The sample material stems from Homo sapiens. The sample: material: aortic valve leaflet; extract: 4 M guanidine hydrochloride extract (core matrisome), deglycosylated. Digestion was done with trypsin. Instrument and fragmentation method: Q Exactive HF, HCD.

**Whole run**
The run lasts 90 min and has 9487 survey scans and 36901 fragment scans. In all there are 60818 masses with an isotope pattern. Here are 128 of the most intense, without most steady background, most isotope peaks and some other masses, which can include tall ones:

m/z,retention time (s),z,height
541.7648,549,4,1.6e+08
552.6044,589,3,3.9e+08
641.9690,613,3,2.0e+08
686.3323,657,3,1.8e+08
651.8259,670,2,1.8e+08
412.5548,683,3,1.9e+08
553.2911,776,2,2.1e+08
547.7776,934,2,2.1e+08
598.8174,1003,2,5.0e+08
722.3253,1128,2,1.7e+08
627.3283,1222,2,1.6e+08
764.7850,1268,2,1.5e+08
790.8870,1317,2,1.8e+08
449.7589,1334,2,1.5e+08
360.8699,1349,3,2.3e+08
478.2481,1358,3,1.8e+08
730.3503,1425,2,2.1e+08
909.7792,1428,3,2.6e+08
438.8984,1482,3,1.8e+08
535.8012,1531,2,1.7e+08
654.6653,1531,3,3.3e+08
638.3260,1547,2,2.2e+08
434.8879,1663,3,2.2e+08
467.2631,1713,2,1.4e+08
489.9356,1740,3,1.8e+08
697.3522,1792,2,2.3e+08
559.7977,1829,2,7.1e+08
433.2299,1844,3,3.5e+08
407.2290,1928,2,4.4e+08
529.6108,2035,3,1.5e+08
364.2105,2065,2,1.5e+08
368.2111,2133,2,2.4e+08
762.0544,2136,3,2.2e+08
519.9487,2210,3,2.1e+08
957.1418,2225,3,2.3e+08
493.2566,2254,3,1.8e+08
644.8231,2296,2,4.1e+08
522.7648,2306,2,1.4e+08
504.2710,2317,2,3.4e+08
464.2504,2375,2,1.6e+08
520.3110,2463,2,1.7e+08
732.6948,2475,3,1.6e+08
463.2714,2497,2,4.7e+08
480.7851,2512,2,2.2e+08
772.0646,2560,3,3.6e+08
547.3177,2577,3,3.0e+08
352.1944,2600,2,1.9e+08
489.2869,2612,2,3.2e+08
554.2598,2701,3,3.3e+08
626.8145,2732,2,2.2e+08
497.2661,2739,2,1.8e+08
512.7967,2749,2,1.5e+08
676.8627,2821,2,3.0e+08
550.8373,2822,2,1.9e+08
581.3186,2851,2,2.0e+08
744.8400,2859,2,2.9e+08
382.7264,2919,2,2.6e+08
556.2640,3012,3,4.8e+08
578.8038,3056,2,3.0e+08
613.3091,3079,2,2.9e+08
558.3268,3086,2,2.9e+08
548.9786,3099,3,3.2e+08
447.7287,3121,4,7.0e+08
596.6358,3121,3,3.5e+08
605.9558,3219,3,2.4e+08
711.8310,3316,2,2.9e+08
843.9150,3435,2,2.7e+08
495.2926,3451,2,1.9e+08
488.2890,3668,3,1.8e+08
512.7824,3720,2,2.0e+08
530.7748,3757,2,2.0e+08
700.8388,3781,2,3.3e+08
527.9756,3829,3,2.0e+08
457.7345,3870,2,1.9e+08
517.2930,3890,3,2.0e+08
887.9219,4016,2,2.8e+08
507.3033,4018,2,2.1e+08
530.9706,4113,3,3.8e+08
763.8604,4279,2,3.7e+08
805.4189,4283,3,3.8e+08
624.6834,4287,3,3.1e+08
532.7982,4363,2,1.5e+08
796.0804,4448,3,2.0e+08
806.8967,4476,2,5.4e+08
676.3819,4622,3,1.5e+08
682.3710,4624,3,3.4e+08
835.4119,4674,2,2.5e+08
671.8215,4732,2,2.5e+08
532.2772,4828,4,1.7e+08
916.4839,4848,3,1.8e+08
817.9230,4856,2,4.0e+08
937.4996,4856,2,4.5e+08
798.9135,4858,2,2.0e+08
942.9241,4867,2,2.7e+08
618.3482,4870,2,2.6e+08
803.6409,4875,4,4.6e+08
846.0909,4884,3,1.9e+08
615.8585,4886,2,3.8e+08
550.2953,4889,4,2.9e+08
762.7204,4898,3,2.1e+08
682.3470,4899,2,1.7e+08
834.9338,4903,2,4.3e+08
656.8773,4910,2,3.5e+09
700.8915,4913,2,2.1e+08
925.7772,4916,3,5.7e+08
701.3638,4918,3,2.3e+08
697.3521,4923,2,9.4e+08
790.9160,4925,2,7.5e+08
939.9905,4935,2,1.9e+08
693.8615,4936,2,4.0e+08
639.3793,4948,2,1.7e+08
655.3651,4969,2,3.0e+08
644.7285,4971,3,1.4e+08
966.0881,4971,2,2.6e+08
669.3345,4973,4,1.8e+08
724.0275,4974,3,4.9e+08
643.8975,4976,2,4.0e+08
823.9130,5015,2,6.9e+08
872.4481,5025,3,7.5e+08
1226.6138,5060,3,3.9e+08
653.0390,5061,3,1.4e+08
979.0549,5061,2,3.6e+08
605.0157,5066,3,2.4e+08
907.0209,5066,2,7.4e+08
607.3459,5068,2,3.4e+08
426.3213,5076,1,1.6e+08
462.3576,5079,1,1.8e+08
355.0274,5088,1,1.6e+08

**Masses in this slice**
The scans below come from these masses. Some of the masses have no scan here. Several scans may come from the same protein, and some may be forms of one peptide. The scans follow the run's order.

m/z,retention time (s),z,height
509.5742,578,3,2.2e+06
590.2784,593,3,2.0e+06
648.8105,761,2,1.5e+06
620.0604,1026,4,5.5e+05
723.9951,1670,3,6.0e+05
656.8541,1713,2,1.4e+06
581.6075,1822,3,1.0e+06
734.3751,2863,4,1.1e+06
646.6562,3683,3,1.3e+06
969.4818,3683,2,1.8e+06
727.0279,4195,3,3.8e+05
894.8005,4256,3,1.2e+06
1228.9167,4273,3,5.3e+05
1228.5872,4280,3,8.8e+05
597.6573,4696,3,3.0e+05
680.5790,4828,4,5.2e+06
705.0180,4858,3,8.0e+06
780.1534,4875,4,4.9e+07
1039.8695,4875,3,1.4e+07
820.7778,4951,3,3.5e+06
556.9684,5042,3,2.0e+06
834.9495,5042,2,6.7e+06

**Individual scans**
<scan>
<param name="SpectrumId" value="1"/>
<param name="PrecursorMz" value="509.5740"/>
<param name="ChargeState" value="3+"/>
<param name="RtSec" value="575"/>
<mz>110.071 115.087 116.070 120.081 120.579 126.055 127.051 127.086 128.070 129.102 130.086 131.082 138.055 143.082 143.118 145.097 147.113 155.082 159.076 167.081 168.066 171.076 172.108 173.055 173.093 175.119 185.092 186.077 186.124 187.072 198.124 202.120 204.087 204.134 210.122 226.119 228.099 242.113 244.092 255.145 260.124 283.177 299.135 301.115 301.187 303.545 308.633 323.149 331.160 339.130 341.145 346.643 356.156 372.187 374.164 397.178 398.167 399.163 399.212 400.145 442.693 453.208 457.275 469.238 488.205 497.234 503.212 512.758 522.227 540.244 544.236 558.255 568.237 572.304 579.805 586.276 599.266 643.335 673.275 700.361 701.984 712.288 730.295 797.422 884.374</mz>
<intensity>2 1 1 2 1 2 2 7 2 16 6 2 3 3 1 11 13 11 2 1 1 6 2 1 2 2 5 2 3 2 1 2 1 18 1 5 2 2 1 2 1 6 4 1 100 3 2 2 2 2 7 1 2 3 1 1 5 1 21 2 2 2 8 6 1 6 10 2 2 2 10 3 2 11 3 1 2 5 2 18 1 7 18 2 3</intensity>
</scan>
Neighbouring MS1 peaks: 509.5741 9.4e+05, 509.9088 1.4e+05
Candidate sequences: unidentified

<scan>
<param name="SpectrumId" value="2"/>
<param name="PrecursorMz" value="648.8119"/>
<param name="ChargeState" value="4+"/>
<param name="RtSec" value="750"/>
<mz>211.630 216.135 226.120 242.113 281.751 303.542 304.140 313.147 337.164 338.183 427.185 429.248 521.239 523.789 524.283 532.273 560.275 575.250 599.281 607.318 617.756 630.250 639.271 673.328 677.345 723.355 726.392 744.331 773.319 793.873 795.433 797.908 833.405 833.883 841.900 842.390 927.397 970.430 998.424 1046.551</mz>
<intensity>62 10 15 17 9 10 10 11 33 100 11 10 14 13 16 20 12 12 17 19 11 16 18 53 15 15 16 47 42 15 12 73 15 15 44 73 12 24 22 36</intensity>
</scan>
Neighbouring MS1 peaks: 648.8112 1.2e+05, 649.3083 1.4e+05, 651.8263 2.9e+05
Candidate sequences:
#1 GDRGENGSPGAP[+15.9949]GAP[+15.9949]GHPGPP[+15.9949]GPVGPAGK (30%)
#2 another sequence or form (70%)
Annotation: 429.248 = y5, 795.433 = y9, 1046.551 = y12, 523.789 = y12++, 677.345 = y15++, 797.908 = y18++, 532.273 = y18+++, 833.405 = y19++, 607.318 = y21+++, 773.319 = b8, 927.397 = b10, 998.424 = b11, 970.430 = a11, 226.120 = internal PGA, 242.113 = internal GSP

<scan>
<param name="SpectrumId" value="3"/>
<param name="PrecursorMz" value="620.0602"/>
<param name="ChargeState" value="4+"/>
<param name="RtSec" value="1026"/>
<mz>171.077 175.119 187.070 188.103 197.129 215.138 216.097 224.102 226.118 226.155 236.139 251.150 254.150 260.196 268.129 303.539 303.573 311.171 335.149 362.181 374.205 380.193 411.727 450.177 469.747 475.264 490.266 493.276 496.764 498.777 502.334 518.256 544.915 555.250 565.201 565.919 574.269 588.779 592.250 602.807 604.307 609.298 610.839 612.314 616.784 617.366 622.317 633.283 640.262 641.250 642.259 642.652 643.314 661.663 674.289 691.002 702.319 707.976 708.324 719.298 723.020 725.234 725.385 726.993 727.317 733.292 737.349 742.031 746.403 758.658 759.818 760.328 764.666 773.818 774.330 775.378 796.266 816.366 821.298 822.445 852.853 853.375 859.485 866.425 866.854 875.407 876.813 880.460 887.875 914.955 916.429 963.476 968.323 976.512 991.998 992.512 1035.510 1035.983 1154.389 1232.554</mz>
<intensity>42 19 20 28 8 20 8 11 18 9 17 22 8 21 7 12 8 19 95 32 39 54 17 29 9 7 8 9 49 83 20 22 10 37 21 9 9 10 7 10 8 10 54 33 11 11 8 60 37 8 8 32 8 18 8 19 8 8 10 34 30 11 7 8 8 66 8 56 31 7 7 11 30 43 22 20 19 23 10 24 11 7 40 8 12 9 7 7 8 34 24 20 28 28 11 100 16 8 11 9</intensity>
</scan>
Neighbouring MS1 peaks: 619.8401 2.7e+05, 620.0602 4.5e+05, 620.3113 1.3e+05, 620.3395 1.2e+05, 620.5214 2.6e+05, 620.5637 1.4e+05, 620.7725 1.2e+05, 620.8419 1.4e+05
Candidate sequences:
#1 GPVGPSGPPGKDGTSGHP[+15.9949]GPIGP[+15.9949]P[+15.9949]GPR (35%)
#2 GPVGPSGPPGKDGTSGHP[+15.9949]GPIGPP[+15.9949]GP[+15.9949]R (35%)
#3 another sequence or form (30%)
Positional isomers that this scan does not fully resolve.
Annotation (best match): 175.119 = y1, 612.314 = y6, 725.385 = y7, 822.445 = y8, 411.727 = y8++, 992.512 = y10, 496.764 = y10++, 866.425 = y18++, 914.955 = y19++, 963.476 = y20++, 642.652 = y20+++, 991.998 = y21++, 661.663 = y21+++, 1035.510 = y22++, 723.020 = y23+++, 742.031 = y24+++, 254.150 = b3, 311.171 = b4, 602.807 = b14++, 236.139 = b3-H2O, 226.155 = a3, 268.129 = internal P[+15.9949]GP

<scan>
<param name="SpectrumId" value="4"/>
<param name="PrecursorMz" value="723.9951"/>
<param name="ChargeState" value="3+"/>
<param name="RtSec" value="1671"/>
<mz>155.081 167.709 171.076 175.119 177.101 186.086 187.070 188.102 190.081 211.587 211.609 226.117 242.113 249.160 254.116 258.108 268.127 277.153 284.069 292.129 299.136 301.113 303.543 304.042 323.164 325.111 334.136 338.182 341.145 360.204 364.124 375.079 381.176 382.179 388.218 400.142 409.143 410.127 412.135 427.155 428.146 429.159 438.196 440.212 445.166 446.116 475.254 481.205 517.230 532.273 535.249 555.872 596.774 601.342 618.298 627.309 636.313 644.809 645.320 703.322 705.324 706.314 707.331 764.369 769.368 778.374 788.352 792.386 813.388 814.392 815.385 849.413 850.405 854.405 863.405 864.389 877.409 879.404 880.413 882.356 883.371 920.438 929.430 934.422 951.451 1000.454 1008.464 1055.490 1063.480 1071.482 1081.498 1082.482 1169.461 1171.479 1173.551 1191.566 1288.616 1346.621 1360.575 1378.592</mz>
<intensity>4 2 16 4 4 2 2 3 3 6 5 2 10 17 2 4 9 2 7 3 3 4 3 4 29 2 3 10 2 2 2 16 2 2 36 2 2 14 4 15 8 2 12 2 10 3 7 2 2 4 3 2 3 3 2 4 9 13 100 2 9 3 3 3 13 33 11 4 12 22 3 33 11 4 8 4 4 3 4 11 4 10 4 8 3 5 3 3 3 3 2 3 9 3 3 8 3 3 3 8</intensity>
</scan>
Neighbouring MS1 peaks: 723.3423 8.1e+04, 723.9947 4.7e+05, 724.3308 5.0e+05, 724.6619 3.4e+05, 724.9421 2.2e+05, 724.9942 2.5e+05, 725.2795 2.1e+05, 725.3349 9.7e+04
Candidate sequences:
#1 GSDGQP[+15.9949]GPP[+15.9949]GPP[+15.9949]GTAGFP[+15.9949]GSP[+15.9949]GAK (35%)
#2 another sequence or form (65%)
Annotation: 388.218 = y4, 475.254 = y5, 532.273 = y6, 645.320 = y7, 323.164 = y7++, 792.386 = y8, 849.413 = y9, 920.438 = y10, 1191.566 = y13, 1288.616 = y14, 644.809 = y14++, 778.374 = y17++, 863.405 = y19++, 445.166 = b5, 882.356 = b10, 1378.592 = b16, 627.309 = y7-H2O, 1173.551 = y13-H2O, 769.368 = y17-H2O++, 854.405 = y19-H2O++, 427.155 = b5-H2O, 428.146 = b5-NH3, 1360.575 = b16-H2O, 155.081 = internal GP, 171.076 = internal P[+15.9949]G, 186.086 = internal GQ, 242.113 = internal QP[+15.9949], 258.108 = internal P[+15.9949]GS, 268.127 = internal P[+15.9949]GP, 299.136 = internal GQP[+15.9949], 301.113 = internal DGQ, 381.176 = internal P[+15.9949]GPP[+15.9949], 438.196 = internal P[+15.9949]GPP[+15.9949]G, 440.212 = internal PP[+15.9949]GTA, 535.249 = internal P[+15.9949]GPP[+15.9949]GP

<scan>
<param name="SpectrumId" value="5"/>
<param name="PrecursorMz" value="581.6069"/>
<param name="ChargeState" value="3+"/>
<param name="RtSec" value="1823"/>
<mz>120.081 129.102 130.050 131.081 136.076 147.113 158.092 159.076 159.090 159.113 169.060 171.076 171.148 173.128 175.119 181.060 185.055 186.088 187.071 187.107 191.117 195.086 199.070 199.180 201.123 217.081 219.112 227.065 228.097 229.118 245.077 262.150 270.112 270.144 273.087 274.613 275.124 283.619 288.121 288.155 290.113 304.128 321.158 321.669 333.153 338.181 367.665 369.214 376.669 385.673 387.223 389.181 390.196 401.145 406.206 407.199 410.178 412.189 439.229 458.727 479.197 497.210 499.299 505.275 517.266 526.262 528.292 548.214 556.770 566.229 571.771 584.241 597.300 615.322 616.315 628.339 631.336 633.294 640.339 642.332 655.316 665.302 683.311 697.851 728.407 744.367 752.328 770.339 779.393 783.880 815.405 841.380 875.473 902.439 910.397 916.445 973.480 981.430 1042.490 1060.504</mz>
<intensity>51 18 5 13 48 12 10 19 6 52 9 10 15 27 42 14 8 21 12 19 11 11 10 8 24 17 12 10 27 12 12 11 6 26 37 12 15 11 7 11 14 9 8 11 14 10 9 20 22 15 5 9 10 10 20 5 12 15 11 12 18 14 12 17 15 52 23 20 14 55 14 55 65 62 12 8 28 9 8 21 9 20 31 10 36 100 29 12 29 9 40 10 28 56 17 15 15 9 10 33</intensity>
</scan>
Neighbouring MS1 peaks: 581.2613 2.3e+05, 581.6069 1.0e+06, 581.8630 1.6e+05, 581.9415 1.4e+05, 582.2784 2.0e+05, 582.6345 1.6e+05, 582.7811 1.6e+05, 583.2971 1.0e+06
Candidate sequences:
#1 HGGSASSVSASAFASTYR (99%)
Annotation: 175.119 = y1, 338.181 = y2, 439.229 = y3, 526.262 = y4, 597.300 = y5, 744.367 = y6, 815.405 = y7, 902.439 = y8, 973.480 = y9, 1060.504 = y10, 195.086 = b2, 410.178 = b5, 497.210 = b6, 584.241 = b7, 683.311 = b8, 770.339 = b9, 385.673 = b9++, 841.380 = b10, 158.092 = y1-NH3, 321.158 = y2-NH3, 1042.490 = y10-H2O, 571.771 = y11-NH3++, 479.197 = b6-H2O, 566.229 = b7-H2O, 283.619 = b7-H2O++, 665.302 = b8-H2O, 333.153 = b8-H2O++, 752.328 = b9-H2O, 376.669 = b9-H2O++, 412.189 = b10-H2O++, 910.397 = b11-H2O, 981.430 = b12-H2O, 655.316 = a8, 131.081 = internal SA-CO, 159.076 = internal SA, 159.113 = internal SV-CO, 187.107 = internal SV, 191.117 = internal AF-CO, 219.112 = internal AF, 120.081 = immonium F, 136.076 = immonium Y

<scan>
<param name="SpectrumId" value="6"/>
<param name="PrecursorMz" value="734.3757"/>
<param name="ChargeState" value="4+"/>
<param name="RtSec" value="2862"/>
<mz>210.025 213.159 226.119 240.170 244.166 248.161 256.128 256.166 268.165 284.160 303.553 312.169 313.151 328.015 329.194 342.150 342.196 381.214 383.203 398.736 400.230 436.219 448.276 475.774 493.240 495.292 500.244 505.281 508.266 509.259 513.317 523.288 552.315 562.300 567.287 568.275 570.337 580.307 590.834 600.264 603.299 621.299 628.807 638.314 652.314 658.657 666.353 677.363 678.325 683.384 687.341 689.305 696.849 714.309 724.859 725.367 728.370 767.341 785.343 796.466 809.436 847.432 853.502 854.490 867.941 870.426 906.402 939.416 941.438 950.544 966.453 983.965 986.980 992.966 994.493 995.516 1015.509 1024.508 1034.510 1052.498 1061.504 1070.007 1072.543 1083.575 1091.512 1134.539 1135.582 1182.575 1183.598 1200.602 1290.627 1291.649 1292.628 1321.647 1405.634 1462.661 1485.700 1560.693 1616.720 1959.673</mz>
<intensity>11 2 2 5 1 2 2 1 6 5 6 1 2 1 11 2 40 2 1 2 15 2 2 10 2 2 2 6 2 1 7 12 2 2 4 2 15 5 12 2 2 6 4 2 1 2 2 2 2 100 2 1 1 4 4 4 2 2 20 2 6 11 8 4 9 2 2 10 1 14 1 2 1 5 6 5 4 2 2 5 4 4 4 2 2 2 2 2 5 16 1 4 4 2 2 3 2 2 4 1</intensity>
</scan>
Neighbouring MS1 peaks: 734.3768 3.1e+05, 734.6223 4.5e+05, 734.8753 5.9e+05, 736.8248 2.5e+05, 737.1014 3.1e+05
Candidate sequences:
#1 GPTGPIGPP[+15.9949]GPAGQP[+15.9949]GDKGEGGAPGLP[+15.9949]GIAGPR (70%)
#2 another sequence or form (30%)
Annotation: 329.194 = y3, 400.230 = y4, 513.317 = y5, 570.337 = y6, 683.384 = y7, 342.196 = y7++, 796.466 = y8, 398.736 = y8++, 950.544 = y10, 475.774 = y10++, 867.941 = y19++, 256.128 = b3, 313.151 = b4, 523.288 = b6, 580.307 = b7, 677.363 = b8, 847.432 = b10, 1015.509 = b12, 1072.543 = b13, 1200.602 = b14, 1485.700 = b17, 992.966 = b23++, 1070.007 = b25++, 312.169 = y3-NH3, 383.203 = y4-NH3, 666.353 = y7-NH3, 505.281 = b6-H2O, 562.300 = b7-H2O, 983.965 = b23-H2O++, 1061.504 = b25-NH3++, 495.292 = a6, 552.315 = a7, 226.119 = internal GPA, 268.165 = internal GPI, 284.160 = internal GLP[+15.9949], 381.214 = internal IGPP[+15.9949], 436.219 = internal PP[+15.9949]GPA, 493.240 = internal PP[+15.9949]GPAG, 600.264 = internal P[+15.9949]GDKGE

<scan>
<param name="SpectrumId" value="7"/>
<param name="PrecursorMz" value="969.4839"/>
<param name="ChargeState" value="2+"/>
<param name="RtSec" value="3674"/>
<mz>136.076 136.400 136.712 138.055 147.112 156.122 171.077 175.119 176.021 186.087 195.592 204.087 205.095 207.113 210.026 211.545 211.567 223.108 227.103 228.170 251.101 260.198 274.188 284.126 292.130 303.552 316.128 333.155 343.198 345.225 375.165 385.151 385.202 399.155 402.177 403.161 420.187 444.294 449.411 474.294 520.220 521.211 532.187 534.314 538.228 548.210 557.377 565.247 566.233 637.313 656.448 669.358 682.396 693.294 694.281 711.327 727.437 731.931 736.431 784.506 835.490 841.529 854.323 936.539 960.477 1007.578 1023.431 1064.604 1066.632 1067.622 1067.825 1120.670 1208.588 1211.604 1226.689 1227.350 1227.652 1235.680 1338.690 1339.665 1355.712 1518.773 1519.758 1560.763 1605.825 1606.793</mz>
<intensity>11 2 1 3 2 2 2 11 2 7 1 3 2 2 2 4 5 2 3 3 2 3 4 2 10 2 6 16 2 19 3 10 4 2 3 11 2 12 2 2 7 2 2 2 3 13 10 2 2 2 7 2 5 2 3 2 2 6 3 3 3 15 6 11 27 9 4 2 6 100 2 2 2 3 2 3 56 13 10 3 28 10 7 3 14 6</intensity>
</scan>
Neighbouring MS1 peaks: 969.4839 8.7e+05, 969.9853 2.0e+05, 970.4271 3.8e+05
Candidate sequences:
#1 QGFSYQC[+57.0215]PQ[+0.9840]GQVIVAVR (98%)
Annotation: 175.119 = y1, 274.188 = y2, 345.225 = y3, 444.294 = y4, 557.377 = y5, 656.448 = y6, 784.506 = y7, 841.529 = y8, 1067.622 = y10, 534.314 = y10++, 1227.652 = y11, 1355.712 = y12, 1518.773 = y13, 186.087 = b2, 333.155 = b3, 420.187 = b4, 1338.690 = y12-NH3, 316.128 = b3-NH3, 402.177 = b4-H2O, 403.161 = b4-NH3, 565.247 = b5-H2O, 693.294 = b6-H2O, 694.281 = b6-NH3, 854.323 = b7-NH3, 960.477 = p-H2O++, 205.095 = internal GF, 223.108 = internal SY-CO, 227.103 = internal PQ[+0.9840], 251.101 = internal SY, 284.126 = internal PQ[+0.9840]G, 292.130 = internal YQ, 136.076 = immonium Y

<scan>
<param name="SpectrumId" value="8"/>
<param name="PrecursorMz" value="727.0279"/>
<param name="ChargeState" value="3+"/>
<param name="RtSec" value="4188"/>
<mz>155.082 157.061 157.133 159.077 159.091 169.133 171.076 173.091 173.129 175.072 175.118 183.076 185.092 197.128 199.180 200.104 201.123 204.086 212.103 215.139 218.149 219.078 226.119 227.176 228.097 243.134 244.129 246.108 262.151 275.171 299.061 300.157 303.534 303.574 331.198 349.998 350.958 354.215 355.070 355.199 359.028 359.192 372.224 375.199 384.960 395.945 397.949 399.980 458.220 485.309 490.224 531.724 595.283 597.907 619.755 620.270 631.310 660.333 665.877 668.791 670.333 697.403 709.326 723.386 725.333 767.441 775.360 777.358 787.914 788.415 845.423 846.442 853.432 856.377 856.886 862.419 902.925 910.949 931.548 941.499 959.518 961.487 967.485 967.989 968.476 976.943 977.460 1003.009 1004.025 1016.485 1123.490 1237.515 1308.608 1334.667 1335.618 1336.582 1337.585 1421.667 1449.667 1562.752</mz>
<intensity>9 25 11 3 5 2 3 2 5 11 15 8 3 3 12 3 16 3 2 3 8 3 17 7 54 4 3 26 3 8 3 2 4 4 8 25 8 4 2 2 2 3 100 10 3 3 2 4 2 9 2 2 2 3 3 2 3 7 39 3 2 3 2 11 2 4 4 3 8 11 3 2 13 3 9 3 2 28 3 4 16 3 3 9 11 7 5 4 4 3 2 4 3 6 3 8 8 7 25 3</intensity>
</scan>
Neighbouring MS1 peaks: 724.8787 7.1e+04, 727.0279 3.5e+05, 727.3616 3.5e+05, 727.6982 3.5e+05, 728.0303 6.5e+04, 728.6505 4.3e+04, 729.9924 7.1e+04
Candidate sequences:
#1 SSALDMEN[+0.9840]FRTEVNVLPGAK (90%)
#2 SSALDMENFRTEVN[+0.9840]VLPGAK (5%)
Positional isomers that this scan does not fully resolve.
Annotation (best match): 218.149 = y2, 275.171 = y3, 372.224 = y4, 485.309 = y5, 665.877 = y12++, 723.386 = y13++, 787.914 = y14++, 853.432 = y15++, 910.949 = y16++, 967.485 = y17++, 1003.009 = y18++, 175.072 = b2, 246.108 = b3, 359.192 = b4, 201.123 = y2-NH3, 354.215 = y4-H2O, 355.199 = y4-NH3, 157.061 = b2-H2O, 228.097 = b3-H2O, 331.198 = a4, 155.082 = internal PG, 159.077 = internal SA, 226.119 = internal PGA, 300.157 = internal ALD, 788.415 = y14++ isotope

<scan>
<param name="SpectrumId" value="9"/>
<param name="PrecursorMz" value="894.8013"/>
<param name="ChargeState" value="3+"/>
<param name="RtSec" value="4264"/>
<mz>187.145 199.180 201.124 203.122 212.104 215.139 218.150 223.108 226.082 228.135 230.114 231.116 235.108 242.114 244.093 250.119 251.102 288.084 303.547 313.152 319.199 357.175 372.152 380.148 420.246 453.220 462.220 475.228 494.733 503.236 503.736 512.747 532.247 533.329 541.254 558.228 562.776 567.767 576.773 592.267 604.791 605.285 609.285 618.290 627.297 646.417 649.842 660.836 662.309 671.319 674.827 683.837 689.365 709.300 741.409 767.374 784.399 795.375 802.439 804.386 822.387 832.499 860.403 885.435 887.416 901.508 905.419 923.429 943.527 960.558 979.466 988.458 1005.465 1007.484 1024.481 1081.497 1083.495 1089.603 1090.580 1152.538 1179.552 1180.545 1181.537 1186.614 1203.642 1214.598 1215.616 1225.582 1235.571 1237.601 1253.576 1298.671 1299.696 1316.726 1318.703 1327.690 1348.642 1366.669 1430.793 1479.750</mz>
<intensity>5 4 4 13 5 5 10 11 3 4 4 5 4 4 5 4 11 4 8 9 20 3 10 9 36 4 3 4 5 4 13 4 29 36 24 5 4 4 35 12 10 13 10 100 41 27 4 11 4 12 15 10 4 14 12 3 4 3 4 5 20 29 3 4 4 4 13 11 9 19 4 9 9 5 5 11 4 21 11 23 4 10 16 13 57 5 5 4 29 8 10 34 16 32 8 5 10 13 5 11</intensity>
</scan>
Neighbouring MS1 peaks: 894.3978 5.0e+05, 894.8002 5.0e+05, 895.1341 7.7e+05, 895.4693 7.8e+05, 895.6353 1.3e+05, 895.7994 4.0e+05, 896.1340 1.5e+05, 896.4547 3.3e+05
Candidate sequences:
#1 MVSHHN[+0.9840]LTTGATLINEQWLLTTAK as its M+2 isotope (70%)
#2 MVSHHNLTTGATLINEQWLLTTAK as its M+3 isotope (20%)
The extra dalton could be deamidation or an isotope peak.
Annotation (best match): 218.150 = y2, 319.199 = y3, 420.246 = y4, 533.329 = y5, 646.417 = y6, 832.499 = y7, 960.558 = y8, 1089.603 = y9, 1203.642 = y10, 1316.726 = y11, 231.116 = b2, 592.267 = b5, 201.124 = y2-NH3, 943.527 = y8-NH3, 1186.614 = y10-NH3, 1299.696 = y11-NH3, 1005.465 = b9-NH3, 503.236 = b9-NH3++, 203.122 = a2, 212.104 = internal TGA-H2O, 230.114 = internal TGA, 357.175 = internal INE, 372.152 = internal NEQ, 503.736 = b9-NH3++ isotope

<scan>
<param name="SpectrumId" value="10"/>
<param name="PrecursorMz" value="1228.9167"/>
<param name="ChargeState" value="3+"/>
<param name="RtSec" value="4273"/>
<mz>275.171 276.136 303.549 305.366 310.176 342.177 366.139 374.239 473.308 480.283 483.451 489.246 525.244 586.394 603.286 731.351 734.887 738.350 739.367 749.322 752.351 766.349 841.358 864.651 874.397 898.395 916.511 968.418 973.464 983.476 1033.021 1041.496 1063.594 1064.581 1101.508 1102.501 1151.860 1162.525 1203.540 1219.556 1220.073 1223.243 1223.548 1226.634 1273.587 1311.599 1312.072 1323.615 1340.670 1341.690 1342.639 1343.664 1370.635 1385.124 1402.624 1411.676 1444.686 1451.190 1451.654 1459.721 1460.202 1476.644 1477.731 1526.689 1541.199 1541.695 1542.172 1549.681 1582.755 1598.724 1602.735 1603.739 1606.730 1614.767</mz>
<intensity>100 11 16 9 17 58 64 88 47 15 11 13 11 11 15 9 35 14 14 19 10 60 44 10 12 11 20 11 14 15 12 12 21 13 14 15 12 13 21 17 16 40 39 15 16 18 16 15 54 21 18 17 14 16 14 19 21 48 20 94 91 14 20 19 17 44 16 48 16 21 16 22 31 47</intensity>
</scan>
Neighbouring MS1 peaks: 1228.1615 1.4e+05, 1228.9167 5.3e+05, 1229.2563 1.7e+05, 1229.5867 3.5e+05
Candidate sequences:
#1 NVQFNYPHTSVTDVTQNN[+0.9840]FHNYFGGSEIVVAGK (45%)
#2 NVQFNYPHTSVTDVTQN[+0.9840]NFHNYFGGSEIVVAGK (25%)
#3 NVQFNYPHTSVTDVTQ[+0.9840]NNFHNYFGGSEIVVAGK (5%)
#4 another sequence or form (25%)
Positional isomers that this scan does not fully resolve.
Annotation (best match): 275.171 = y3, 374.239 = y4, 473.308 = y5, 586.394 = y6, 916.511 = y10, 1063.594 = y11, 1226.634 = y12, 1340.670 = y13, 1477.731 = y14, 739.367 = y14++, 1411.676 = y26++, 1460.202 = y27++, 1598.724 = y29++, 342.177 = b3, 489.246 = b4, 603.286 = b5, 766.349 = b6, 1101.508 = b9, 752.351 = b13++, 1602.735 = b14, 973.464 = b17++, 1311.599 = b22++, 1385.124 = b23++, 1606.730 = b28++, 1459.721 = y14-H2O, 1451.190 = y27-H2O++, 749.322 = b6-NH3, 1370.635 = b12-H2O, 1476.644 = b26-H2O++, 1541.199 = b27-H2O++, 1541.695 = b27-NH3++, 1223.243 = p-NH3+++, 276.136 = internal QF, 1603.739 = b14 isotope

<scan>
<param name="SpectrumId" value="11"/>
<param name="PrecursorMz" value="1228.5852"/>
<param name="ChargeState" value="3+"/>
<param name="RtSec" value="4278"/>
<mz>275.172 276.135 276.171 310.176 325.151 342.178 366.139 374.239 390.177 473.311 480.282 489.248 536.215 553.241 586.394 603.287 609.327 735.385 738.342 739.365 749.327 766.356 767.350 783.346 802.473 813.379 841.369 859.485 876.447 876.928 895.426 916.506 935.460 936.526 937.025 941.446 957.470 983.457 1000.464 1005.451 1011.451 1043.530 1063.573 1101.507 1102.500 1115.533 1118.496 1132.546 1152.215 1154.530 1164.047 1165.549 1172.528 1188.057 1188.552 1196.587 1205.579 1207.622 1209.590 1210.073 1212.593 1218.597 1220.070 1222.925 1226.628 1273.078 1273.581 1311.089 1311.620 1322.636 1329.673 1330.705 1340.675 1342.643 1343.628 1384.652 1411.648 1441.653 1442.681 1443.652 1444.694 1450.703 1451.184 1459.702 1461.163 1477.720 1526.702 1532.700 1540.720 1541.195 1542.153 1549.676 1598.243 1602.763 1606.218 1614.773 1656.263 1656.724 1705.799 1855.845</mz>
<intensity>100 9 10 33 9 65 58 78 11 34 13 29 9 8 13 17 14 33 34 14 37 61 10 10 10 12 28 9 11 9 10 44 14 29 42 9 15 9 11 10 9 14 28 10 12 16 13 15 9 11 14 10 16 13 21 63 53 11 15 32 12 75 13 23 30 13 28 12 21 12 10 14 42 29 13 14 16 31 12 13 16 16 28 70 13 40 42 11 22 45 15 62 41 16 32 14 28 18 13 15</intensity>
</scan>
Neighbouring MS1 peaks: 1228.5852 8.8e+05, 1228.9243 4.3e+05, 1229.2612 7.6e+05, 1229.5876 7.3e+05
Candidate sequences:
#1 NVQFNYPHTSVTDVTQNNFHNYFGGSEIVVAGK (99%)
Annotation: 275.172 = y3, 374.239 = y4, 473.311 = y5, 586.394 = y6, 802.473 = y8, 859.485 = y9, 916.506 = y10, 1063.573 = y11, 1226.628 = y12, 1340.675 = y13, 1477.720 = y14, 739.365 = y14++, 1342.643 = y25++, 1459.702 = y27++, 1598.243 = y29++, 342.178 = b3, 489.248 = b4, 603.287 = b5, 766.356 = b6, 1000.464 = b8, 1101.507 = b9, 1188.552 = b10, 1602.763 = b14, 1172.528 = b20++, 1311.089 = b22++, 1384.652 = b23++, 1441.653 = b25++, 1549.676 = b27++, 1606.218 = b28++, 1450.703 = y27-H2O++, 1451.184 = y27-NH3++, 1532.700 = y28-NH3++, 325.151 = b3-NH3, 749.327 = b6-NH3, 1164.047 = b20-NH3++, 1541.195 = b27-NH3++, 1222.925 = p-NH3+++, 276.135 = internal QF, 390.177 = internal QFN, 553.241 = internal QFNY

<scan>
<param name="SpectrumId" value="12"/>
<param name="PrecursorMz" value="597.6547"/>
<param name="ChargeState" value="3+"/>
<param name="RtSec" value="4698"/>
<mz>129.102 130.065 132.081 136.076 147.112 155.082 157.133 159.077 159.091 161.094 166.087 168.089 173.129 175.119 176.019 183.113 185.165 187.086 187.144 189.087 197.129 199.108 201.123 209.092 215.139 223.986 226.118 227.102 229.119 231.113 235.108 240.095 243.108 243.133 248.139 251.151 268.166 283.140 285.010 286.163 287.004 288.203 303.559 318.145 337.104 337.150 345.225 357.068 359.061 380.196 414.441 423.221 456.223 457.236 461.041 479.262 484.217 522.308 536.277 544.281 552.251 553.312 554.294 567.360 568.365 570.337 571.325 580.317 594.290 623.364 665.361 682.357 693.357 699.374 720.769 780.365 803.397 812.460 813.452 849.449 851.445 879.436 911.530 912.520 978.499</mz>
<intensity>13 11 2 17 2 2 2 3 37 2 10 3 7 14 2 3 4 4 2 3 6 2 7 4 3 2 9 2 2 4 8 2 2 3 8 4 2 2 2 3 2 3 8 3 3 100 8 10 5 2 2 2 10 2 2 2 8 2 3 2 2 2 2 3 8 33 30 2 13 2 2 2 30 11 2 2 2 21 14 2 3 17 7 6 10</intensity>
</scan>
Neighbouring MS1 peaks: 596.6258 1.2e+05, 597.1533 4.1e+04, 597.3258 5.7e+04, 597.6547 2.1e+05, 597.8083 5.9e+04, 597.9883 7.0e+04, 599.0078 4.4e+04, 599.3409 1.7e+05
Candidate sequences:
#1 HLEVDVWVIEPQ[+0.9840]GLR (70%)
#2 HLEVDVWVIEPQGLR as its M+1 isotope (25%)
The extra dalton could be deamidation or an isotope peak.
Annotation (best match): 175.119 = y1, 288.203 = y2, 345.225 = y3, 571.325 = y5, 286.163 = y5++, 813.452 = y7, 912.520 = y8, 251.151 = b2, 380.196 = b3, 479.262 = b4, 594.290 = b5, 693.357 = b6, 879.436 = b7, 978.499 = b8, 457.236 = y4-NH3, 554.294 = y5-NH3, 682.357 = y6-H2O, 665.361 = a6, 851.445 = a7, 159.091 = immonium W

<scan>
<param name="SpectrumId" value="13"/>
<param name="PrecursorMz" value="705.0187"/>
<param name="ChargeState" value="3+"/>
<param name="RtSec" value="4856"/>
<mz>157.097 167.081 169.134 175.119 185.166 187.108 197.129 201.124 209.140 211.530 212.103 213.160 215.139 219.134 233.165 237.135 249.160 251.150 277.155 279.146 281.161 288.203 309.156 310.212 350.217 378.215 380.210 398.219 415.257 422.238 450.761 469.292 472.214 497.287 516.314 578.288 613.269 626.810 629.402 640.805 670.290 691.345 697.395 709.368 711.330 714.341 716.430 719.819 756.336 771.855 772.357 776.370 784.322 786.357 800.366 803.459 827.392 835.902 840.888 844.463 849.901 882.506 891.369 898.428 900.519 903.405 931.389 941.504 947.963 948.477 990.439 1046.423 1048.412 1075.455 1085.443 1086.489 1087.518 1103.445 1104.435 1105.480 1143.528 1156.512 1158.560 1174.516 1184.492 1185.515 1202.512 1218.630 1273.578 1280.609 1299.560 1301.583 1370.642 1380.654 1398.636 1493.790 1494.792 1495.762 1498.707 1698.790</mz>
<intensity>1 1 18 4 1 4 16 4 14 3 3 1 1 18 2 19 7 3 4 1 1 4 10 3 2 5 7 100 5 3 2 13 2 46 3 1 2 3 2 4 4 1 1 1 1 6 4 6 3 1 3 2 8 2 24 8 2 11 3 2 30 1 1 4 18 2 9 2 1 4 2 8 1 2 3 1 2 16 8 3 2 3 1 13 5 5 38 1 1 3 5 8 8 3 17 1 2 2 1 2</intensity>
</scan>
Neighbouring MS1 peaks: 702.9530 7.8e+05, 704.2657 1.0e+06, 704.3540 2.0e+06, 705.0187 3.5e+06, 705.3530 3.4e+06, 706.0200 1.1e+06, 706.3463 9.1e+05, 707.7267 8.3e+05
Candidate sequences:
#1 FLHVPDTFEGHFDGVPVIS (99%)
Annotation: 219.134 = y2, 415.257 = y4, 398.219 = b3, 497.287 = b4, 709.368 = b6, 1280.609 = b11, 640.805 = b11++, 714.341 = b12++, 771.855 = b13++, 800.366 = b14++, 1698.790 = b15, 849.901 = b15++, 898.428 = b16++, 947.963 = b17++, 201.124 = y2-H2O, 380.210 = b3-H2O, 840.888 = b15-H2O++, 233.165 = a2, 469.292 = a4, 310.212 = internal PVI, 350.217 = internal LHV

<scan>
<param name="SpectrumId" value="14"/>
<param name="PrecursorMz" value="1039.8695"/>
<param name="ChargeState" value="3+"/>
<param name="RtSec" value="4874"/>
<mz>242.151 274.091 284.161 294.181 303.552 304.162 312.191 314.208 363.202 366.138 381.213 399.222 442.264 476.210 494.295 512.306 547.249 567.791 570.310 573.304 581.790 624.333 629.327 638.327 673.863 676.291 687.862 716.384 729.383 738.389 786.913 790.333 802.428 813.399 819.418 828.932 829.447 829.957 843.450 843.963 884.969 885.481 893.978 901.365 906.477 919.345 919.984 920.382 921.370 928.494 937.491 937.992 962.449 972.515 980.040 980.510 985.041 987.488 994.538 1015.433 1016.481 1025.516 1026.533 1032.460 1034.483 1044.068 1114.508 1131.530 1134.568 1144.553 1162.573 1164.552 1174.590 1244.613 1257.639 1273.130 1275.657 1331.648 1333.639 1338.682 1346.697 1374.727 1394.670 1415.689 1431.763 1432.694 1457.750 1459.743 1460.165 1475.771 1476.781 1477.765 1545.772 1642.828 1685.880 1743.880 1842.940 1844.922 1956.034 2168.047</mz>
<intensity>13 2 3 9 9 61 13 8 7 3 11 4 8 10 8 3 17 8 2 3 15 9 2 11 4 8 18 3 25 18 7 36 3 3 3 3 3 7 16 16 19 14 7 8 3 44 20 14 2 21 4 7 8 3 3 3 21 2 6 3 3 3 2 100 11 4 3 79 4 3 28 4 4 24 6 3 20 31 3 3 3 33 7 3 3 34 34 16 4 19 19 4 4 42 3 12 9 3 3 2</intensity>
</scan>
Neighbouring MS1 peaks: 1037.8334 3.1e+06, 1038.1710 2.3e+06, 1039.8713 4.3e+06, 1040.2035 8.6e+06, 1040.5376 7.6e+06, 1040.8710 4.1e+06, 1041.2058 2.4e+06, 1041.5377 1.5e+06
Candidate sequences:
#1 SILQMSLDHHIVTPLTSLVIENEAGDER (99%)
Annotation: 304.162 = y2, 476.210 = y4, 547.249 = y5, 676.291 = y6, 790.333 = y7, 1032.460 = y9, 1131.530 = y10, 1244.613 = y11, 1331.648 = y12, 1432.694 = y13, 1545.772 = y14, 1642.828 = y15, 1743.880 = y16, 1842.940 = y17, 1956.034 = y18, 1273.130 = y23++, 1338.682 = y24++, 314.208 = b3, 442.264 = b4, 573.304 = b5, 1025.516 = b9, 1162.573 = b10, 581.790 = b10++, 1275.657 = b11, 638.327 = b11++, 1374.727 = b12, 687.862 = b12++, 1475.771 = b13, 738.389 = b13++, 786.913 = b14++, 1685.880 = b15, 843.450 = b15++, 893.978 = b16++, 937.491 = b17++, 901.365 = y8-H2O, 1015.433 = y9-NH3, 1114.508 = y10-NH3, 1415.689 = y13-NH3, 813.399 = y15-NH3++, 1144.553 = b10-H2O, 1257.639 = b11-H2O, 629.327 = b11-H2O++, 1457.750 = b13-H2O, 729.383 = b13-H2O++, 884.969 = b16-H2O++, 885.481 = b16-NH3++, 928.494 = b17-H2O++, 985.041 = b18-H2O++, 1134.568 = a10, 242.151 = internal LQ, 294.181 = internal TPL-H2O, 312.191 = internal TPL, 399.222 = internal PLTS, 512.306 = internal PLTSL, 937.992 = b17++ isotope, 1476.781 = b13 isotope

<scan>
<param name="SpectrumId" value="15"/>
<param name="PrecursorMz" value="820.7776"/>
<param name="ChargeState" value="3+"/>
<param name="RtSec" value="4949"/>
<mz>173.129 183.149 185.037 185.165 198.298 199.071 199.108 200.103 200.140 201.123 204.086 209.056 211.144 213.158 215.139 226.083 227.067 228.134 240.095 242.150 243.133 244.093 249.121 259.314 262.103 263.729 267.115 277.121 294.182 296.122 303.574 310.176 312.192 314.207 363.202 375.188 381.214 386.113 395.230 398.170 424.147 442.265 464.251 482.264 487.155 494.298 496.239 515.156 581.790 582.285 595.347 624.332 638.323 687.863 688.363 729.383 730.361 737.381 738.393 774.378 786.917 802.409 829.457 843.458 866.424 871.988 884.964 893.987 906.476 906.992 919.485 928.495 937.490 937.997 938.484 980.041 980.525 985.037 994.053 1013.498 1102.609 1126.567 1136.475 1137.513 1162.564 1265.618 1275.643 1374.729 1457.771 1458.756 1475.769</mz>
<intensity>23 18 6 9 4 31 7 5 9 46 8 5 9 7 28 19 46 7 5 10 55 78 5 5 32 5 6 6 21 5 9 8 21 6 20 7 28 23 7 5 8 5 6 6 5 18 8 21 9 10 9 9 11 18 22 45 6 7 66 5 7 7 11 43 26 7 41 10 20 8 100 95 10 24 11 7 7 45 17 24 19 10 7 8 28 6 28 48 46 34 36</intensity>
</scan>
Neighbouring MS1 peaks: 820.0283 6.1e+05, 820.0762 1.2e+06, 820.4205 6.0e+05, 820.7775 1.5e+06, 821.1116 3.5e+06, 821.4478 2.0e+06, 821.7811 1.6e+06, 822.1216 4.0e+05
Compared with scan 14, the neutral mass is about 657.28 Da lighter. Recurring here: scan 14's b12, b12++, b13, b13++, b14++, b15++, b16++ and b17++. Shifted by that mass: scan 14's y9 to 375.188 (y3 here).
Candidate sequences:
#1 SILQMSLDHHIVTPLTSLVIEN (99%)
Annotation: 262.103 = y2, 375.188 = y3, 201.123 = b2, 314.207 = b3, 442.265 = b4, 1162.564 = b10, 581.790 = b10++, 1275.643 = b11, 638.323 = b11++, 1374.729 = b12, 687.863 = b12++, 1475.769 = b13, 738.393 = b13++, 786.917 = b14++, 843.458 = b15++, 893.987 = b16++, 937.490 = b17++, 994.053 = b18++, 244.093 = y2-H2O, 1457.771 = b13-H2O, 1458.756 = b13-NH3, 729.383 = b13-H2O++, 884.964 = b16-H2O++, 928.495 = b17-H2O++, 985.037 = b18-H2O++, 173.129 = a2, 183.149 = internal PL-CO, 185.165 = internal IV-CO, 199.108 = internal TP, 211.144 = internal PL, 213.158 = internal IV, 215.139 = internal LT, 242.150 = internal LQ, 243.133 = internal IE, 294.182 = internal TPL-H2O, 312.192 = internal TPL, 688.363 = b12++ isotope

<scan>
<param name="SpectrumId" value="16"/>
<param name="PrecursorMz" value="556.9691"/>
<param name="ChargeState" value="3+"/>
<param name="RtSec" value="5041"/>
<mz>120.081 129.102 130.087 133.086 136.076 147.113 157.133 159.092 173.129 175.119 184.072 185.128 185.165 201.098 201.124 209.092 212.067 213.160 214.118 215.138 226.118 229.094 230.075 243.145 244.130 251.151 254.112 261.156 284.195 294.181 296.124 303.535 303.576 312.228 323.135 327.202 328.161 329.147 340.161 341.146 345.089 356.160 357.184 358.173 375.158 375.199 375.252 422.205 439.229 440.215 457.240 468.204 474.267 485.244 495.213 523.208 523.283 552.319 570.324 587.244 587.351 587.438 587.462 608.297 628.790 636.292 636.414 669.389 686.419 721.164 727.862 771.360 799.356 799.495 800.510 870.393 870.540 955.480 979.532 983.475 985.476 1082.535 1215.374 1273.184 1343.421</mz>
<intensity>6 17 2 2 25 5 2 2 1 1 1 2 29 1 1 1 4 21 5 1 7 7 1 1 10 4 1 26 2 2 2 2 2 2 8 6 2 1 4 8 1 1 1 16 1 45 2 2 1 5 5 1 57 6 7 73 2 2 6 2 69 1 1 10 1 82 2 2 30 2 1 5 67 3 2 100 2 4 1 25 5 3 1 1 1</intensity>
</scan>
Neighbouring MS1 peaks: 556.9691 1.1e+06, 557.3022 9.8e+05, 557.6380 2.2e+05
Candidate sequences:
#1 EQRNGPGMLVLTPTR (90%)
Annotation: 175.119 = y1, 474.267 = y4, 587.351 = y5, 294.181 = y5++, 686.419 = y6, 799.495 = y7, 870.393 = b8, 983.475 = b9, 1082.535 = b10, 457.240 = y4-NH3, 570.324 = y5-NH3, 669.389 = y6-NH3, 955.480 = a9

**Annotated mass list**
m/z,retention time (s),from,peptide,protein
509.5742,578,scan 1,unassigned,-
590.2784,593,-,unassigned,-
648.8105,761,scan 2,GDRGENGSPGAP[+15.9949]GAP[+15.9949]GHPGPP[+15.9949]GPVGPAGK (only a guess),"COL3A1, if the peptide is right"
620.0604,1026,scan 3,GPVGPSGPPGKDGTSGHP[+15.9949]GPIGP[+15.9949]P[+15.9949]GPR (only a guess),"COL3A1, if the peptide is right"
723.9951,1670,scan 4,GSDGQP[+15.9949]GPP[+15.9949]GPP[+15.9949]GTAGFP[+15.9949]GSP[+15.9949]GAK (only a guess),"COL3A1, if the peptide is right"
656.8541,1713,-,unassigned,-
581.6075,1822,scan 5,HGGSASSVSASAFASTYR,LOXL1
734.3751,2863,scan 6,GPTGPIGPP[+15.9949]GPAGQP[+15.9949]GDKGEGGAPGLP[+15.9949]GIAGPR (uncertain),"COL3A1, if the peptide is right"
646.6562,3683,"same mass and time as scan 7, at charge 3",QGFSYQC[+57.0215]PQ[+0.9840]GQVIVAVR,DPT
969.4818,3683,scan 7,QGFSYQC[+57.0215]PQ[+0.9840]GQVIVAVR,DPT
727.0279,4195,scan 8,SSALDMEN[+0.9840]FRTEVNVLPGAK (site uncertain),ITIH2
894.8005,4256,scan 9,MVSHHN[+0.9840]LTTGATLINEQWLLTTAK as its M+2 isotope (uncertain),HP (or a close relative)
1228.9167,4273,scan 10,NVQFNYPHTSVTDVTQNN[+0.9840]FHNYFGGSEIVVAGK (only a guess),"ITIH2, if the peptide is right"
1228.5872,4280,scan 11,NVQFNYPHTSVTDVTQNNFHNYFGGSEIVVAGK,ITIH2
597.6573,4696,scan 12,HLEVDVWVIEPQ[+0.9840]GLR (uncertain),ITIH2
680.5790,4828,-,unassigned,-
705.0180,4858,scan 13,FLHVPDTFEGHFDGVPVIS,ITIH2
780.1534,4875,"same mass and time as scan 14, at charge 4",SILQMSLDHHIVTPLTSLVIENEAGDER,ITIH2
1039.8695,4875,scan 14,SILQMSLDHHIVTPLTSLVIENEAGDER,ITIH2
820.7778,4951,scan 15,SILQMSLDHHIVTPLTSLVIEN,ITIH2
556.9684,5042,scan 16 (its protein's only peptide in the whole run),EQRNGPGMLVLTPTR,DDX53 (rests on one peptide)
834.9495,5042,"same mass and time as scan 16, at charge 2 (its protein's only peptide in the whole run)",EQRNGPGMLVLTPTR,DDX53 (rests on one peptide)

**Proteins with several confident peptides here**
- Scans 8, 11, 12, 13, 14 and 15: 6 peptides of Inter-alpha-trypsin inhibitor heavy chain H2 (ITIH2, P19823). These scans cover residues 157-176, 208-241, 500-532 and 611-638 of its 946 residues. Scan 10 may belong here too.